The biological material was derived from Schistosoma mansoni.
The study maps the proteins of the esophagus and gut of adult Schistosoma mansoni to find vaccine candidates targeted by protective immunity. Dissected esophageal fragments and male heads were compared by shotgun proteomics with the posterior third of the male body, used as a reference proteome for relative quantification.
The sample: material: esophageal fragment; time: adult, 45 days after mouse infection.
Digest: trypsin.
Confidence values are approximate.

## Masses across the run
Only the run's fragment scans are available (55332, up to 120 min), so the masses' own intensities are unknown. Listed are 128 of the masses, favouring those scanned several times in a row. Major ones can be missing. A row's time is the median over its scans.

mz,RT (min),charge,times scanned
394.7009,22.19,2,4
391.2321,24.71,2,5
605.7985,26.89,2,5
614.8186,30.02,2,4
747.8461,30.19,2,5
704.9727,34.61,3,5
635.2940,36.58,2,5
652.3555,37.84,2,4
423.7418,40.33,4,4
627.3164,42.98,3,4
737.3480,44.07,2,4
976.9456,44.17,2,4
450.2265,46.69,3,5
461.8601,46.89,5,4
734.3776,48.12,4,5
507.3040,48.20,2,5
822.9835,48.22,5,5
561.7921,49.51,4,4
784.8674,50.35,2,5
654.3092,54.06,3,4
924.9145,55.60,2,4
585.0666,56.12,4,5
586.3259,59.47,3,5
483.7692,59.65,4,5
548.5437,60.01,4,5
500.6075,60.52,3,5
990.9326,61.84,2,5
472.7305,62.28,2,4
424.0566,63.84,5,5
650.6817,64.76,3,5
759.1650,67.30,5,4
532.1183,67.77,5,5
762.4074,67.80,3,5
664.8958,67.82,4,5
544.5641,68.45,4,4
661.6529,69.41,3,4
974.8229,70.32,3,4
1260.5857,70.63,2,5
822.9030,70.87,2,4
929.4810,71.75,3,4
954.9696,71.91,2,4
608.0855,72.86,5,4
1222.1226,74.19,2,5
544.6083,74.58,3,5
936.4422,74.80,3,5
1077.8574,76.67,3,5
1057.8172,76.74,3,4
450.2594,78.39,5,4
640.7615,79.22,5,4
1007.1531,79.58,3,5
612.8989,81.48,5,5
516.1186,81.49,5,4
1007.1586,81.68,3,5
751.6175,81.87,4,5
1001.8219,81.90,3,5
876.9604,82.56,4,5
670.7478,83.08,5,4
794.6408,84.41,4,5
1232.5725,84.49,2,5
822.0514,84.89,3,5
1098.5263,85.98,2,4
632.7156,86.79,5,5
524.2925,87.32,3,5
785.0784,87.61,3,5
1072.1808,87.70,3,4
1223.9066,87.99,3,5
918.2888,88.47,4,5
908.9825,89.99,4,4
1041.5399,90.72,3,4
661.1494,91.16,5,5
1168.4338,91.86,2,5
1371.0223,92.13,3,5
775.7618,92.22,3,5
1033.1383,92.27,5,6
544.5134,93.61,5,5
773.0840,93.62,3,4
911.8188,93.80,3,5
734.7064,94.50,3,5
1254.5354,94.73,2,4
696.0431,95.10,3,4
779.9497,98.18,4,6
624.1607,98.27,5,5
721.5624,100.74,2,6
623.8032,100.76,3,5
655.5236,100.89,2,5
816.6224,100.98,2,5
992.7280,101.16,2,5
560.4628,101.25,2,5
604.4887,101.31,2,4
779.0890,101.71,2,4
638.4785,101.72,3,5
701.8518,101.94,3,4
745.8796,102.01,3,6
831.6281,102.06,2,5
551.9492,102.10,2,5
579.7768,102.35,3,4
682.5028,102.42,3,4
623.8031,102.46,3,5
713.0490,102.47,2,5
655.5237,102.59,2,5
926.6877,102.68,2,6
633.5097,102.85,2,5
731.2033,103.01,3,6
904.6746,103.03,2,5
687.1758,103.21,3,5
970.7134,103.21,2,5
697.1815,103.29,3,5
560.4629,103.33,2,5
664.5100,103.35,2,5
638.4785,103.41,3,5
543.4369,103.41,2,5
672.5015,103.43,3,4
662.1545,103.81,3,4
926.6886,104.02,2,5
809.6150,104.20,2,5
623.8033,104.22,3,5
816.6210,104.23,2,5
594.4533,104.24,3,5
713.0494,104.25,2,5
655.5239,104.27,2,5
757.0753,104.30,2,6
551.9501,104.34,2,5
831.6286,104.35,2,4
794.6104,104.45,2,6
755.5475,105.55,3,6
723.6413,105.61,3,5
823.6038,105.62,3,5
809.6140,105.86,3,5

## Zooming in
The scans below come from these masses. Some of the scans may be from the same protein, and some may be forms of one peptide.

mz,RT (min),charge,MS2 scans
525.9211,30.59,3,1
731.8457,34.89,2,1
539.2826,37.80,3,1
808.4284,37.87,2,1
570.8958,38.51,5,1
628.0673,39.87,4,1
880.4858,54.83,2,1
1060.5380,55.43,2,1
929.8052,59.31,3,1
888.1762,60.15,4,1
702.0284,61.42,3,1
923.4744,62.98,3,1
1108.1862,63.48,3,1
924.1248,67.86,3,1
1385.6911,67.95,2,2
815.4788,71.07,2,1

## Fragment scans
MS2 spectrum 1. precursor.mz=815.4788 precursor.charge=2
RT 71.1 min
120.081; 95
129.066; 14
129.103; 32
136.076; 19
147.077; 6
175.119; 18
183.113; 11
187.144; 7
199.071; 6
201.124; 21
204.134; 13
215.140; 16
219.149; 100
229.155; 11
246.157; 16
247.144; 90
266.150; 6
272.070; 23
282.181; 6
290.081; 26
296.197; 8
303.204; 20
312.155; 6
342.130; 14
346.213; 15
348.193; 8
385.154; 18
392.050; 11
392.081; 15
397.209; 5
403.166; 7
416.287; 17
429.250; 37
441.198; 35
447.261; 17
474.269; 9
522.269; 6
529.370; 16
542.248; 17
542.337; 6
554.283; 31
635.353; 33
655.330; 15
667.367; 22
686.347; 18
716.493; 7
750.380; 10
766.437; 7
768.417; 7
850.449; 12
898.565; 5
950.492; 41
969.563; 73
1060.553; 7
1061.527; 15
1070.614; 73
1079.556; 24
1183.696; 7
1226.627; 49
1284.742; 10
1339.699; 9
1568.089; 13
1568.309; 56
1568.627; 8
Marked peaks: y2 at 204.134, y3 at 303.204, y4 at 416.287, y5 at 529.370, y9 at 969.563, y10 at 1070.614, y11 at 1183.696, y12 at 1284.742, b2 at 247.144, b3 at 346.213, b4 at 447.261, y1-H2O at 129.103, b4-H2O at 429.250, b5-H2O at 542.337, a2 at 219.149, VT-H2O internal at 183.113, TI-CO internal at 187.144, VT internal at 201.124, TI internal at 215.140, PDE internal at 342.130, PDEV internal at 441.198, PDEVI internal at 554.283, PDEVII internal at 667.367, F immonium at 120.081
Putative peptide: FVVTITPDEVIIVGK (confidence 0.99)
Protein: non-specific serine/threonine protein kinase (A0A5K4ELN3)
Probably mixed in: EC[+57.0215]LFQTVDLFEAR, charge 2, m/z 814.39; its peaks: y1 at 175.119, y2 at 246.157, b2 at 290.081, b3 at 403.166, y4 at 522.269, y5 at 635.353, y6 at 750.380, y8 at 950.492

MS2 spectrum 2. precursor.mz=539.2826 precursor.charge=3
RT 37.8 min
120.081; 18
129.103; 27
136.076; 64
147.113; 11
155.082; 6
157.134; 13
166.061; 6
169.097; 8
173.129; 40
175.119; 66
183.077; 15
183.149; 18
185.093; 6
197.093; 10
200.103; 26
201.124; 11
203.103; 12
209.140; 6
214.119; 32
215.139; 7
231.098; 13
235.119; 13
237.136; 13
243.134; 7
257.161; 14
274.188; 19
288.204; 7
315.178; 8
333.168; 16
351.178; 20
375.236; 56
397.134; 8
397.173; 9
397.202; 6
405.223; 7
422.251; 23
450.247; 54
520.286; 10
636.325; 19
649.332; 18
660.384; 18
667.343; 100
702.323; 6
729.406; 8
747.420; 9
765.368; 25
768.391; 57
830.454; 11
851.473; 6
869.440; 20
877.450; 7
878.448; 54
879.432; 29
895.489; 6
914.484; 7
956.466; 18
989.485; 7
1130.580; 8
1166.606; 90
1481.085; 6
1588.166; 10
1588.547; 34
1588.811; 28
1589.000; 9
Marked peaks: y1 at 175.119, y2 at 274.188, y3 at 375.236, y5 at 667.343, y6 at 768.391, y7 at 869.440, y8 at 956.466, y10 at 1166.606, b2 at 214.119, b4 at 450.247, b6 at 660.384, b7 at 747.420, y2-NH3 at 257.161, y4-H2O at 520.286, y5-H2O at 649.332, b2-NH3 at 197.093, b7-H2O at 729.406, b8-H2O at 830.454, a4 at 422.251, LS-CO internal at 173.129, TT-H2O internal at 185.093, LS internal at 201.124, TT internal at 203.103, VH-CO internal at 209.140, TE internal at 231.098, HP internal at 235.119, VH internal at 237.136, NVH internal at 351.178, Y immonium at 136.076
Putative peptide: VNVHPLSTTEYTVR (confidence 0.90)
Protein: non-specific serine/threonine protein kinase (A0A5K4ELN3)

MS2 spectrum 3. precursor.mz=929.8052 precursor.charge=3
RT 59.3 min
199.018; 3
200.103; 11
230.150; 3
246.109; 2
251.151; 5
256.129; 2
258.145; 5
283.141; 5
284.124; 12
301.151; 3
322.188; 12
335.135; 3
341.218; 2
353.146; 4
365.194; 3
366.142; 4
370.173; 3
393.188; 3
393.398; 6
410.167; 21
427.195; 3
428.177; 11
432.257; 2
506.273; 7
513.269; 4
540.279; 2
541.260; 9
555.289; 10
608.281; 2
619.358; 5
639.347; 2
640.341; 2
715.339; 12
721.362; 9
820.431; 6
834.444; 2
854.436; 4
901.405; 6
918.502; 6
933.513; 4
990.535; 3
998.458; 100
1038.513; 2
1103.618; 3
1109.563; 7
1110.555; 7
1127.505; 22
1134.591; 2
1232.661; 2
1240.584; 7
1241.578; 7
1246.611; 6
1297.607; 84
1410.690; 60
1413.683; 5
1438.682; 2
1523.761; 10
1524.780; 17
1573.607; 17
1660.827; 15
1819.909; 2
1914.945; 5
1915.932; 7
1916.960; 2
Marked peaks: y2 at 322.188, y5 at 715.339, y7 at 901.405, y8 at 998.458, y9 at 1127.505, y10 at 1240.584, y11 at 1297.607, y12 at 1410.690, y13 at 1523.761, y14 at 1660.827, b2 at 200.103, b3 at 301.151, b3-H2O at 283.141, b3-NH3 at 284.124, b4-H2O at 370.173, b5-H2O at 427.195, b5-NH3 at 428.177, b6-H2O at 540.279, b6-NH3 at 541.260, b7-H2O at 639.347, b9-H2O at 854.436, b11-H2O at 1038.513, b12-H2O at 1109.563, b13-H2O at 1246.611, TSG internal at 246.109, HL internal at 251.151, PSA internal at 256.129, SGL internal at 258.145, PSAH internal at 393.188, PSAHL internal at 506.273, PSAHLI internal at 619.358, y10+i at 1241.578
Putative peptide: QATSGLVTNPSAHLIGLEPGETYEFR (confidence 0.99)
Protein: non-specific serine/threonine protein kinase (A0A5K4ELN3)

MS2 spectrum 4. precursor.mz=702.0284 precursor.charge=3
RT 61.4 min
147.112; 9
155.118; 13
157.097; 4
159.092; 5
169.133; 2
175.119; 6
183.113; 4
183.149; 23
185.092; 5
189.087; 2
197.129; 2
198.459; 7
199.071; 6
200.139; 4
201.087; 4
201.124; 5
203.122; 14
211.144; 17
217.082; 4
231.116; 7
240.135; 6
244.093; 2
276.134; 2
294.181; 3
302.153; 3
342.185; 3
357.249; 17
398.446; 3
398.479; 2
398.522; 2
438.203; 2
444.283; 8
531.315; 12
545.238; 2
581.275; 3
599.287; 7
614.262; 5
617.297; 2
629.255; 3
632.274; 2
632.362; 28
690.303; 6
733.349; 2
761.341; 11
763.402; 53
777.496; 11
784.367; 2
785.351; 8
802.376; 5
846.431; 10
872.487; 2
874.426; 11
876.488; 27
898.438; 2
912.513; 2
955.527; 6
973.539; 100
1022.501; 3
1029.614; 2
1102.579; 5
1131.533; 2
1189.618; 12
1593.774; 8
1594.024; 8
Marked peaks: y1 at 147.112, y3 at 357.249, y4 at 444.283, y5 at 531.315, y6 at 632.362, y7 at 763.402, y8 at 876.488, y9 at 973.539, y10 at 1102.579, y11 at 1189.618, b2 at 231.116, b3 at 302.153, b5 at 545.238, b6 at 632.274, b8 at 802.376, b11 at 1131.533, y9-H2O at 955.527, b6-H2O at 614.262, b8-H2O at 784.367, b8-NH3 at 785.351, b9-NH3 at 898.438, a2 at 203.122, SP-CO internal at 157.097, SL-H2O internal at 183.113, PL-CO internal at 183.149, SP internal at 185.092, TS internal at 189.087, SE-H2O internal at 199.071, AE internal at 201.087, SL internal at 201.124, PL internal at 211.144, SE internal at 217.082, EN internal at 244.093, PLM internal at 342.185, PLMTSS internal at 617.297
Putative peptide: VMAENSLGLSEPLMTSSPIK (confidence 0.99)
Protein: non-specific serine/threonine protein kinase (A0A5K4ELN3)

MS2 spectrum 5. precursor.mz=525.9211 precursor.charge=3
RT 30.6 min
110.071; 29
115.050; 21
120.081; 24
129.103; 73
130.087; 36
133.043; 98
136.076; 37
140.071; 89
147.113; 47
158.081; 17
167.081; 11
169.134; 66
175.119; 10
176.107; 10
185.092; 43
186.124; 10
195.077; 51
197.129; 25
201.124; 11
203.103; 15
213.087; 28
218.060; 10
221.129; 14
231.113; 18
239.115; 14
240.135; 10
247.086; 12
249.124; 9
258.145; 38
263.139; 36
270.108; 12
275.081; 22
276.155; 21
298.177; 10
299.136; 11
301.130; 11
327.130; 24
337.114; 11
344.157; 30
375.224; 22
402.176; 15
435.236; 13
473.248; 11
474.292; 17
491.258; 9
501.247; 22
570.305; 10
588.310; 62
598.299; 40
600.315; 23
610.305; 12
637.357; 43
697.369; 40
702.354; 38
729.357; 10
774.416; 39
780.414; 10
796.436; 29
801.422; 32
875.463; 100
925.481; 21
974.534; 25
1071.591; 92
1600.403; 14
Marked peaks: y1 at 147.113, y2 at 276.155, y3 at 375.224, y4 at 474.292, y5 at 637.357, y6 at 774.416, y7 at 875.463, y8 at 974.534, y9 at 1071.591, y1-H2O at 129.103, y1-NH3 at 130.087, y2-H2O at 258.145, b2-H2O at 213.087, b3-H2O at 270.108, b4-H2O at 327.130, a2 at 203.103, GGC[+57.0215] internal at 275.081, PVT internal at 298.177, THY internal at 402.176, PVTH internal at 435.236, VTHY internal at 501.247, PVTHY internal at 598.299, PVTHYV internal at 697.369, H immonium at 110.071, C(cam) immonium at 133.043, Y immonium at 136.076
Putative peptide: ETGGC[+57.0215]PVTHYVVEK (confidence 0.99)
Protein: non-specific serine/threonine protein kinase (A0A5K4ELN3)

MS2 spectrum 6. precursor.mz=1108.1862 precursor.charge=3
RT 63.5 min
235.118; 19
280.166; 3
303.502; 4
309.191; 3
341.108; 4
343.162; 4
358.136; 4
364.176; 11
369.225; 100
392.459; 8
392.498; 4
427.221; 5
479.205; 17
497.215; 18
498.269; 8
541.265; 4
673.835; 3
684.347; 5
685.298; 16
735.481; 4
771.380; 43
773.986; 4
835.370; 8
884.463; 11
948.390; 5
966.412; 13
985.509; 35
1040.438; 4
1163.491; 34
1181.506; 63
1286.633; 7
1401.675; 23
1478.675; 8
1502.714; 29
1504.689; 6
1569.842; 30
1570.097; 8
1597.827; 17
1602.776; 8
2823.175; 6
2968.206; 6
Marked peaks: y3 at 369.225, y4 at 498.269, y5 at 684.347, y6 at 771.380, y7 at 884.463, y8 at 985.509, y11 at 1286.633, y12 at 1401.675, y13 at 1502.714, b2 at 235.118, b4 at 497.215, b8 at 835.370, b9 at 966.412, b11 at 1181.506, b14 at 1478.675, b3-H2O at 364.176, b4-H2O at 479.205, b11-H2O at 1163.491, VEN internal at 343.162, PTVE internal at 427.221, PTVEN internal at 541.265
Putative peptide: HPFDPPSGMSQPTVENVTDDSVTLSWEPPR (confidence 0.99)
Protein: non-specific serine/threonine protein kinase (A0A5K4ELN3)

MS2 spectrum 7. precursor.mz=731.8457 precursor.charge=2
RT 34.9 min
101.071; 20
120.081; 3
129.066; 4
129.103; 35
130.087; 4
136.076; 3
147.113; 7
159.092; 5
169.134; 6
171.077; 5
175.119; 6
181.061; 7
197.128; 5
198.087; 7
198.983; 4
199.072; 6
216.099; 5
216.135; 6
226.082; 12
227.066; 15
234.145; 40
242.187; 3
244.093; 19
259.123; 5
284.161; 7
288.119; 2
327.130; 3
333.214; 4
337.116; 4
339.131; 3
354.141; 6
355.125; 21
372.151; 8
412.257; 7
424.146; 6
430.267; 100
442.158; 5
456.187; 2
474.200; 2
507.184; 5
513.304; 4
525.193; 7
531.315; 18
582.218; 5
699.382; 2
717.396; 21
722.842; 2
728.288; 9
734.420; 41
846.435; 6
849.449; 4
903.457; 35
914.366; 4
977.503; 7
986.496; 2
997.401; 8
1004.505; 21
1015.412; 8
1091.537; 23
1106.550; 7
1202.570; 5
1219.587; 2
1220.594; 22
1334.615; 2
Marked peaks: y1 at 147.113, y2 at 234.145, y3 at 333.214, y4 at 430.267, y5 at 531.315, y6 at 717.396, y7 at 846.435, y8 at 903.457, y9 at 1004.505, y10 at 1091.537, y11 at 1219.587, y12 at 1334.615, b2 at 244.093, b3 at 372.151, y1-H2O at 129.103, y1-NH3 at 130.087, y2-H2O at 216.135, y4-H2O at 412.257, y5-H2O at 513.304, y6-H2O at 699.382, y9-H2O at 986.496, y11-NH3 at 1202.570, b2-H2O at 226.082, b2-NH3 at 227.066, b3-H2O at 354.141, b3-NH3 at 355.125, b4-NH3 at 442.158, b7-H2O at 728.288, b8-H2O at 914.366, b9-H2O at 1015.412, a1 at 101.071, a2 at 216.099, precursor-H2O^2 at 722.842, PV-CO internal at 169.134, PV internal at 197.128, PVS internal at 284.161, TGE internal at 288.119, TGEW internal at 474.200, W immonium at 159.092
Putative peptide: QDQSTGEWTPVSK (confidence 0.99)
Protein: non-specific serine/threonine protein kinase (A0A5K4ELN3)

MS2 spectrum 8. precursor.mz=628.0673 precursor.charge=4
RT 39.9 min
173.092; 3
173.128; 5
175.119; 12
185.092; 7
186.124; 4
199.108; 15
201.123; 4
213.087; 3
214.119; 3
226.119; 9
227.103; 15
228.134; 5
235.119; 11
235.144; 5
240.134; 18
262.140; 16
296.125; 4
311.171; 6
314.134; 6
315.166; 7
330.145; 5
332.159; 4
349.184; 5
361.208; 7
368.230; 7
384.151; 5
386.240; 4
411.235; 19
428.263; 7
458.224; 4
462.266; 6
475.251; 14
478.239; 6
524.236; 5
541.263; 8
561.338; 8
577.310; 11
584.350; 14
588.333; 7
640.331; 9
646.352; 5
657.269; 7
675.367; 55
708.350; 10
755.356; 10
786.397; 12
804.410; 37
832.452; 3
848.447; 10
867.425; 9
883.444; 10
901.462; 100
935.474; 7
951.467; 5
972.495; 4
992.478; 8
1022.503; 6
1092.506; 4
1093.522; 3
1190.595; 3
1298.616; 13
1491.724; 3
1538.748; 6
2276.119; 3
Marked peaks: y2 at 262.140, y3 at 361.208, y4 at 475.251, y5 at 588.333, y6 at 675.367, y7 at 804.410, y8 at 901.462, y9 at 972.495, b2 at 173.092, b5 at 478.239, b6 at 577.310, b7 at 708.350, b9 at 951.467, b12 at 1298.616, y4-NH3 at 458.224, y7-H2O at 786.397, y8-H2O at 883.444, b3-H2O at 226.119, SL-CO internal at 173.128, PS internal at 185.092, NV-CO internal at 186.124, PE-CO internal at 199.108, SL internal at 201.123, DP internal at 213.087, NV internal at 214.119, PE internal at 227.103, LN internal at 228.134, PH internal at 235.119, PAA internal at 240.134, PES-H2O internal at 296.125, PAAA internal at 311.171, PES internal at 314.134, SLN internal at 315.166, YPA internal at 332.159, PESLN internal at 541.263, PESLNV internal at 640.331
Putative peptide: ATAPHVMKDPSYPAAAPESLNVDK (confidence 0.99)
Protein: non-specific serine/threonine protein kinase (A0A5K4ELN3)

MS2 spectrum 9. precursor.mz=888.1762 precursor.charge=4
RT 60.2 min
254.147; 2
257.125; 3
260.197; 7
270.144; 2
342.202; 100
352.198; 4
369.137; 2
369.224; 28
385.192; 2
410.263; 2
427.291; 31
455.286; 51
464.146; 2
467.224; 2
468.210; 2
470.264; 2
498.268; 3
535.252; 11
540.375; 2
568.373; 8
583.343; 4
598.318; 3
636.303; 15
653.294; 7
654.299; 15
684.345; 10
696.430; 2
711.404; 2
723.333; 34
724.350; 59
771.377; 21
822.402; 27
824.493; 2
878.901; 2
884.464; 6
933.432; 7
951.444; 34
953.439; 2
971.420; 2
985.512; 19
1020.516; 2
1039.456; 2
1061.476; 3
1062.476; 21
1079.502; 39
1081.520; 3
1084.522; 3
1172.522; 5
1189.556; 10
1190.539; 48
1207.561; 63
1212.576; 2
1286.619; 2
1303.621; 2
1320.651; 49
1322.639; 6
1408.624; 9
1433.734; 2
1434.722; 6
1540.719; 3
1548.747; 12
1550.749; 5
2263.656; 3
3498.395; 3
Compared with scan 6, this peptide measures about 227.14 Da heavier. Shared peaks include that scan's y3, y4, y5, y6, y7, y8 and y11. Moved by the same mass: that scan's b4 to 724.350 (b6 here), b11 to 1408.624 (b13 here).
Marked peaks: y3 at 369.224, y4 at 498.268, y5 at 684.345, y6 at 771.377, y7 at 884.464, y8 at 985.512, y11 at 1286.619, b6 at 724.350, b13 at 1408.624, y3-NH3 at 352.198
Putative peptide: ARHPFDPPSGMSQPTVENVTDDSVTLSWEPPR (confidence 0.90)
Protein: non-specific serine/threonine protein kinase (A0A5K4ELN3)
Probably mixed in: LIDIIQQEVSTC[+57.0215]DLK, charge 2, m/z 887.97; its peaks: y2 at 260.197, b3 at 342.202, b4 at 455.286, y4 at 535.252, b5 at 568.373, y5 at 636.303, b6 at 696.430, y6 at 723.333, y7 at 822.402, y8 at 951.444, y9 at 1079.502, y10 at 1207.561, y11 at 1320.651, y12 at 1433.734, y13 at 1548.747

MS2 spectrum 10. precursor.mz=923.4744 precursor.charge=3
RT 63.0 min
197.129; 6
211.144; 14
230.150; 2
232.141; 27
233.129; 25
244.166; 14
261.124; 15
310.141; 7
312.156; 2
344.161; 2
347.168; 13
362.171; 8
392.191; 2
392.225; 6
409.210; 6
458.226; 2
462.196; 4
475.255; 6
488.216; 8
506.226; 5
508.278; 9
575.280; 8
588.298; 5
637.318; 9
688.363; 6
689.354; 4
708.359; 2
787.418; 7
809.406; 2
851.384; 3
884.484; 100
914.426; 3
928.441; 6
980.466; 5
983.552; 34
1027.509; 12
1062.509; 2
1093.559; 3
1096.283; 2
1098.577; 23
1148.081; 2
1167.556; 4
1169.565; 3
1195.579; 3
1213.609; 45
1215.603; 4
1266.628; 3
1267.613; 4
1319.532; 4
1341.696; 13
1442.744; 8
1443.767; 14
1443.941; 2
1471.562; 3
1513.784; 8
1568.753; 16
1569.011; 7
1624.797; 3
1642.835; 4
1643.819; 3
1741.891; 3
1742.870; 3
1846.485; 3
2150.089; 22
Marked peaks: y2 at 232.141, y3 at 347.168, y4 at 462.196, y5 at 575.280, y6 at 688.363, y8 at 884.484, y9 at 983.552, y10 at 1098.577, y11 at 1213.609, y12 at 1341.696, y13 at 1442.744, y14 at 1513.784, y15 at 1642.835, y16 at 1741.891, y20 at 2150.089, b2 at 211.144, b4 at 475.255, b9 at 928.441, b10 at 1027.509, VP internal at 197.129, TK internal at 230.150, PY-CO internal at 233.129, PY internal at 261.124, PPD internal at 310.141, PDV internal at 312.156, PYT-H2O internal at 344.161, PYT internal at 362.171, PPDV internal at 409.210, KDDV internal at 458.226, PYTGS internal at 506.226, PPDVV internal at 508.278, PPDVVE internal at 637.318
Putative peptide: IPYTGSPPDVVEATKDDVPVILDDGR (confidence 0.99)
Protein: non-specific serine/threonine protein kinase (A0A5K4ELN3)
Probably mixed in: GC[+57.0215]GLC[+57.0215]HGSAGSGFALLEIYQTTQDPK, charge 3, m/z 923.10; its peaks: y2 at 244.166, y5 at 588.298, y8 at 980.466, y9 at 1093.559, b14 at 1319.532

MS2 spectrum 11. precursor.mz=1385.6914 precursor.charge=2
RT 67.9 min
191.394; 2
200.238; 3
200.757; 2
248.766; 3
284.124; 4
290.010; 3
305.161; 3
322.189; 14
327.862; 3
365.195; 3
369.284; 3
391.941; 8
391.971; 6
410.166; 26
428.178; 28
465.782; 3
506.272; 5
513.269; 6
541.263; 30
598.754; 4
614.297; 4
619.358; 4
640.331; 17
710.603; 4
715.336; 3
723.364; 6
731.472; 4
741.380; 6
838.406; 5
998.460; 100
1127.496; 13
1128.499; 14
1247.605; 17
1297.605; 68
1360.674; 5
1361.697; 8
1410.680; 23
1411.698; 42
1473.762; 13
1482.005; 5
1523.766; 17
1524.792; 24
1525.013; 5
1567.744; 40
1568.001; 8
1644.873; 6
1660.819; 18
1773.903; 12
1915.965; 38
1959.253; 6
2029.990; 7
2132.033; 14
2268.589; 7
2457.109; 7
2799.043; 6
Compared with scan 3, the neutral mass is about 17.03 Da lighter. Recurring here: scan 3's y2, y5, y8, y9, y11, y12, y13 and y14. Moved by the same mass: scan 3's b3 to 284.124.
Marked peaks: y2 at 322.189, y4 at 614.297, y5 at 715.336, y8 at 998.460, y9 at 1127.496, y11 at 1297.605, y12 at 1410.680, y13 at 1523.766, y14 at 1660.819, y17 at 1915.965, y18 at 2029.990, b3 at 284.124, b5 at 428.178, b6 at 541.263, b7 at 640.331, b8 at 741.380, b13 at 1247.605, b14 at 1360.674, b15 at 1473.762, y2-NH3 at 305.161, b5-H2O at 410.166, b8-H2O at 723.364, b9-NH3 at 838.406, a6 at 513.269, PSAHL internal at 506.272, PSAHLI internal at 619.358, y9+i at 1128.499
Putative peptide: [-17.0265]-QATSGLVTNPSAHLIGLEPGETYEFR (confidence 0.99)
Protein: non-specific serine/threonine protein kinase (A0A5K4ELN3)

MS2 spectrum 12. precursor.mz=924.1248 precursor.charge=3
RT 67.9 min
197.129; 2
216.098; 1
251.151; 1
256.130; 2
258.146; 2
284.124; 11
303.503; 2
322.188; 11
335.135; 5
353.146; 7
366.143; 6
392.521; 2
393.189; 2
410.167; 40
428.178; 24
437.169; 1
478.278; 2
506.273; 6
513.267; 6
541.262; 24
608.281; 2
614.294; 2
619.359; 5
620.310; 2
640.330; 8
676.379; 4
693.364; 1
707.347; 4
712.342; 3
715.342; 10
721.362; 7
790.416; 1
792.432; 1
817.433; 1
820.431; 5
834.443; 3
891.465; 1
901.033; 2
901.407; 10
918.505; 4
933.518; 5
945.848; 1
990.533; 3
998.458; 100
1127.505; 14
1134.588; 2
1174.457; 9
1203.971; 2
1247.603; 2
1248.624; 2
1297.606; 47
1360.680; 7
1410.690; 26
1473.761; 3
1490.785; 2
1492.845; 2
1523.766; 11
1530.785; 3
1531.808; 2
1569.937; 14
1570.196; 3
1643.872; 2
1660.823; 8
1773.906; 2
The same neutral mass as scan 11, at another charge and at about the same time. Shared peaks include scan 11's y4, y5, y8, y9, y11, y12, y13 and y14.
Marked peaks: y2 at 322.188, y4 at 614.294, y5 at 715.342, y7 at 901.407, y8 at 998.458, y9 at 1127.505, y11 at 1297.606, y12 at 1410.690, y13 at 1523.766, y14 at 1660.823, b3 at 284.124, b5 at 428.178, b6 at 541.262, b7 at 640.330, b13 at 1247.603, b14 at 1360.680, b15 at 1473.761, b16 at 1530.785, b17 at 1643.872, b4-H2O at 353.146, b5-H2O at 410.167, a3 at 256.130, a6 at 513.267, TN internal at 216.098, HL internal at 251.151, SGL internal at 258.146, PSAH internal at 393.189, PSAHL internal at 506.273, PSAHLI internal at 619.359
Putative peptide: [-17.0265]-QATSGLVTNPSAHLIGLEPGETYEFR (confidence 0.99)
Protein: non-specific serine/threonine protein kinase (A0A5K4ELN3)

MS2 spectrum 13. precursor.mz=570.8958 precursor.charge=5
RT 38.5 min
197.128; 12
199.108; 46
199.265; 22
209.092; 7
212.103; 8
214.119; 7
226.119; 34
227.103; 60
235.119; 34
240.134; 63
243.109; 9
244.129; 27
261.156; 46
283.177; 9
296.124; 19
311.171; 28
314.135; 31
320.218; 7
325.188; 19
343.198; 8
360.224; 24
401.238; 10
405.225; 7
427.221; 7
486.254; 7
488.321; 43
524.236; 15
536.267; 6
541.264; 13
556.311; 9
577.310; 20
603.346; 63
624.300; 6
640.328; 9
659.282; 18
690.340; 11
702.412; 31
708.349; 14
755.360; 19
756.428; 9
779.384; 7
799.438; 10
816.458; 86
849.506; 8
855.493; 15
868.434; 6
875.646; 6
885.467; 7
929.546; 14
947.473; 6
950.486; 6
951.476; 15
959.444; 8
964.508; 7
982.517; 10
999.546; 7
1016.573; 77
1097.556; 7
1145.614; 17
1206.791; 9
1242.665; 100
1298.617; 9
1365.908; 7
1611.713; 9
Relative to scan 8, this peptide measures about 341.20 Da heavier. Recurring here: that scan's b6, b7, b9 and b12. Shifted by that mass: that scan's y2 to 603.346 (y5 here), y3 to 702.412 (y6 here), y4 to 816.458 (y7 here), y5 to 929.546 (y8 here), y6 to 1016.573 (y9 here).
Marked peaks: y2 at 261.156, y3 at 360.224, y4 at 488.321, y5 at 603.346, y6 at 702.412, y7 at 816.458, y8 at 929.546, y9 at 1016.573, y10 at 1145.614, y11 at 1242.665, y18^2 at 950.486, b3 at 244.129, b6 at 577.310, b7 at 708.349, b9 at 951.476, b12 at 1298.617, y3-NH3 at 343.198, y7-NH3 at 799.438, y9-NH3 at 999.546, b3-H2O at 226.119, b7-H2O at 690.340, PE-CO internal at 199.108, PE-H2O internal at 209.092, NV internal at 214.119, PE internal at 227.103, PH internal at 235.119, PAA internal at 240.134, PES-H2O internal at 296.124, PAAA internal at 311.171, PES internal at 314.135, APHV internal at 405.225, PESL internal at 427.221, PESLN internal at 541.264, PESLNV internal at 640.328
Putative peptide: ATAPHVMKDPSYPAAAPESLNVDKVNK (confidence 0.99)
Protein: non-specific serine/threonine protein kinase (A0A5K4ELN3)

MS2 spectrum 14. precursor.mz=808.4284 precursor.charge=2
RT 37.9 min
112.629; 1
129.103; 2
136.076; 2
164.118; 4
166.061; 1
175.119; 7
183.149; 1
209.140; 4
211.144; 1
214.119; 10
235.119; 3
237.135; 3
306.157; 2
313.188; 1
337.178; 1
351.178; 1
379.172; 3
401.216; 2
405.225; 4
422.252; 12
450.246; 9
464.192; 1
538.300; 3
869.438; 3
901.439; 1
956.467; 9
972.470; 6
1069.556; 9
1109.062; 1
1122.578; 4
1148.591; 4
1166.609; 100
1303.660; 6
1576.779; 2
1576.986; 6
Same neutral mass as scan 2, in a different charge state and at about the same time. Recurring here: scan 2's b2, b4, y1, y7, y8 and y10.
Marked peaks: y1 at 175.119, y4 at 538.300, y7 at 869.438, y8 at 956.467, y9 at 1069.556, y10 at 1166.609, y11 at 1303.660, b2 at 214.119, b3 at 313.188, b4 at 450.246, y10-H2O at 1148.591, a4 at 422.252, PL-CO internal at 183.149, VH-CO internal at 209.140, PL internal at 211.144, HP internal at 235.119, VH internal at 237.135, NVH internal at 351.178, Y immonium at 136.076
Putative peptide: VNVHPLSTTEYTVR (confidence 0.99)
Protein: non-specific serine/threonine protein kinase (A0A5K4ELN3)

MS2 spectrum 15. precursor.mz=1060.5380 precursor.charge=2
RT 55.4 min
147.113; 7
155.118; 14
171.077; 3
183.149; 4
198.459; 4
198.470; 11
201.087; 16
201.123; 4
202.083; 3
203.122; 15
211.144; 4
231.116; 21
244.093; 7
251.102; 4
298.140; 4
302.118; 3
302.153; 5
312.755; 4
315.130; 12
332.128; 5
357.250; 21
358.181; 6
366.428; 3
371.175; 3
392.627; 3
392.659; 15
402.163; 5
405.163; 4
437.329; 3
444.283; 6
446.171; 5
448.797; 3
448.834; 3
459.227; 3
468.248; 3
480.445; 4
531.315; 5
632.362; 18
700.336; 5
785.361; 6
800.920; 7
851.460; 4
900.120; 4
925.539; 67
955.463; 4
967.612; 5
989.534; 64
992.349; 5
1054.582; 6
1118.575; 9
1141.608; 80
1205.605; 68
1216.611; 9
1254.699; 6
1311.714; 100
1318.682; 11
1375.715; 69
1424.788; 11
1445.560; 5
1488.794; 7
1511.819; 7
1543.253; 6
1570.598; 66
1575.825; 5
Relative to scan 4, this peptide measures about 16.00 Da heavier. Shared peaks include that scan's b2, b3, y1, y3, y4, y5 and y6. Moved by the same mass: scan 4's y9 to 989.534, y10 to 1118.575, y11 to 1205.605.
Marked peaks: y1 at 147.113, y3 at 357.250, y4 at 444.283, y5 at 531.315, y6 at 632.362, y9 at 989.534, y10 at 1118.575, y11 at 1205.605, y12 at 1318.682, y13 at 1375.715, y14 at 1488.794, y15 at 1575.825, b2 at 231.116, b3 at 302.153, y9-CH4SO at 925.539, y10-CH4SO at 1054.582, y11-CH4SO at 1141.608, y12-CH4SO at 1254.699, y13-CH4SO at 1311.714, a2 at 203.122, AEN internal at 315.130, MAE internal at 332.128, PLM[+15.9949] internal at 358.181, AENS internal at 402.163, MAEN internal at 446.171, PLM[+15.9949]T internal at 459.227
Putative peptide: VMAENSLGLSEPLM[+15.9949]TSSPIK (confidence 0.99)
Protein: non-specific serine/threonine protein kinase (A0A5K4ELN3)

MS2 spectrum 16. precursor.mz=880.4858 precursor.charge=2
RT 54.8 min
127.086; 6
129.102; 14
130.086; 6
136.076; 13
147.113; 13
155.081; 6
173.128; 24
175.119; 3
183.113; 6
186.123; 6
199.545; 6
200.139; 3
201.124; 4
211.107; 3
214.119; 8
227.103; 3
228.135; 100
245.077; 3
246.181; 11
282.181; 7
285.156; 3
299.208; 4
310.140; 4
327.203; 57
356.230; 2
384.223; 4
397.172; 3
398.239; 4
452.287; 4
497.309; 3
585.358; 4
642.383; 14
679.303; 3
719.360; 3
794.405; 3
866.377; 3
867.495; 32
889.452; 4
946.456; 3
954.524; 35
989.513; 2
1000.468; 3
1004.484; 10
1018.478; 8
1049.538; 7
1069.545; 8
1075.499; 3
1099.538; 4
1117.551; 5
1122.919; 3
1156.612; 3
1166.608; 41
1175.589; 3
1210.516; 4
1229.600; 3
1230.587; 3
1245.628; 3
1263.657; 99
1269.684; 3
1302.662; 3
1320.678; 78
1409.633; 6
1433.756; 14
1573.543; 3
Marked peaks: y1 at 147.113, y2 at 246.181, y5 at 585.358, y6 at 642.383, y8 at 867.495, y9 at 954.524, y10 at 1069.545, y11 at 1166.608, y12 at 1263.657, y13 at 1320.678, y14 at 1433.756, b2 at 228.135, b3 at 327.203, b5 at 497.309, y1-H2O at 129.102, y1-NH3 at 130.086, y13-H2O at 1302.662, b2-NH3 at 211.107, a2 at 200.139, a3 at 299.208, GP-CO internal at 127.086, GP internal at 155.081, NV-CO internal at 186.123, NV internal at 214.119, PPD internal at 310.140, NVLG internal at 384.223, PPDS internal at 397.172
Putative peptide: INVLGPPDSPQGPLEVK (confidence 0.99)
Protein: non-specific serine/threonine protein kinase (A0A5K4ELN3)
Probably mixed in: TVDEVLHHFESDPENGLSDEQIK, charge 3, m/z 880.08; its peaks: b2 at 201.124, y6 at 719.360, b7 at 794.405, y11 at 1229.600, b12 at 1409.633

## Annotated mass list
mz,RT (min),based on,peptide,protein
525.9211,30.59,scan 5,ETGGC[+57.0215]PVTHYVVEK,non-specific serine/threonine protein kinase (A0A5K4ELN3)
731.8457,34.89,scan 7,QDQSTGEWTPVSK,non-specific serine/threonine protein kinase (A0A5K4ELN3)
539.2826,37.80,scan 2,VNVHPLSTTEYTVR,non-specific serine/threonine protein kinase (A0A5K4ELN3)
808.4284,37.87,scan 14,VNVHPLSTTEYTVR,non-specific serine/threonine protein kinase (A0A5K4ELN3)
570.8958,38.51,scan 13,ATAPHVMKDPSYPAAAPESLNVDKVNK,non-specific serine/threonine protein kinase (A0A5K4ELN3)
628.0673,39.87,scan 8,ATAPHVMKDPSYPAAAPESLNVDK,non-specific serine/threonine protein kinase (A0A5K4ELN3)
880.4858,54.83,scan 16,INVLGPPDSPQGPLEVK,non-specific serine/threonine protein kinase (A0A5K4ELN3)
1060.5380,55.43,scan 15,VMAENSLGLSEPLM[+15.9949]TSSPIK,non-specific serine/threonine protein kinase (A0A5K4ELN3)
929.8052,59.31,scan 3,QATSGLVTNPSAHLIGLEPGETYEFR,non-specific serine/threonine protein kinase (A0A5K4ELN3)
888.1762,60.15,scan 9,ARHPFDPPSGMSQPTVENVTDDSVTLSWEPPR,non-specific serine/threonine protein kinase (A0A5K4ELN3)
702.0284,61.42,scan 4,VMAENSLGLSEPLMTSSPIK,non-specific serine/threonine protein kinase (A0A5K4ELN3)
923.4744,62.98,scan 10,IPYTGSPPDVVEATKDDVPVILDDGR,non-specific serine/threonine protein kinase (A0A5K4ELN3)
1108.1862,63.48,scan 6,HPFDPPSGMSQPTVENVTDDSVTLSWEPPR,non-specific serine/threonine protein kinase (A0A5K4ELN3)
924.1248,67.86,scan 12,[-17.0265]-QATSGLVTNPSAHLIGLEPGETYEFR,non-specific serine/threonine protein kinase (A0A5K4ELN3)
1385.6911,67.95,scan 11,[-17.0265]-QATSGLVTNPSAHLIGLEPGETYEFR,non-specific serine/threonine protein kinase (A0A5K4ELN3)
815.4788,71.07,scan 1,FVVTITPDEVIIVGK,non-specific serine/threonine protein kinase (A0A5K4ELN3)

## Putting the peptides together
- Scans 1, 2, 3, 4, 5, 6, 7, 8, 9, 10, 11, 12, 13, 14, 15 and 16: 12 peptides of non-specific serine/threonine protein kinase (A0A5K4ELN3). These scans cover residues 3835-3860, 3875-3901, 4166-4217, 4239-4252, 4317-4357, 4384-4400 and 4416-4442 of its 6393 residues.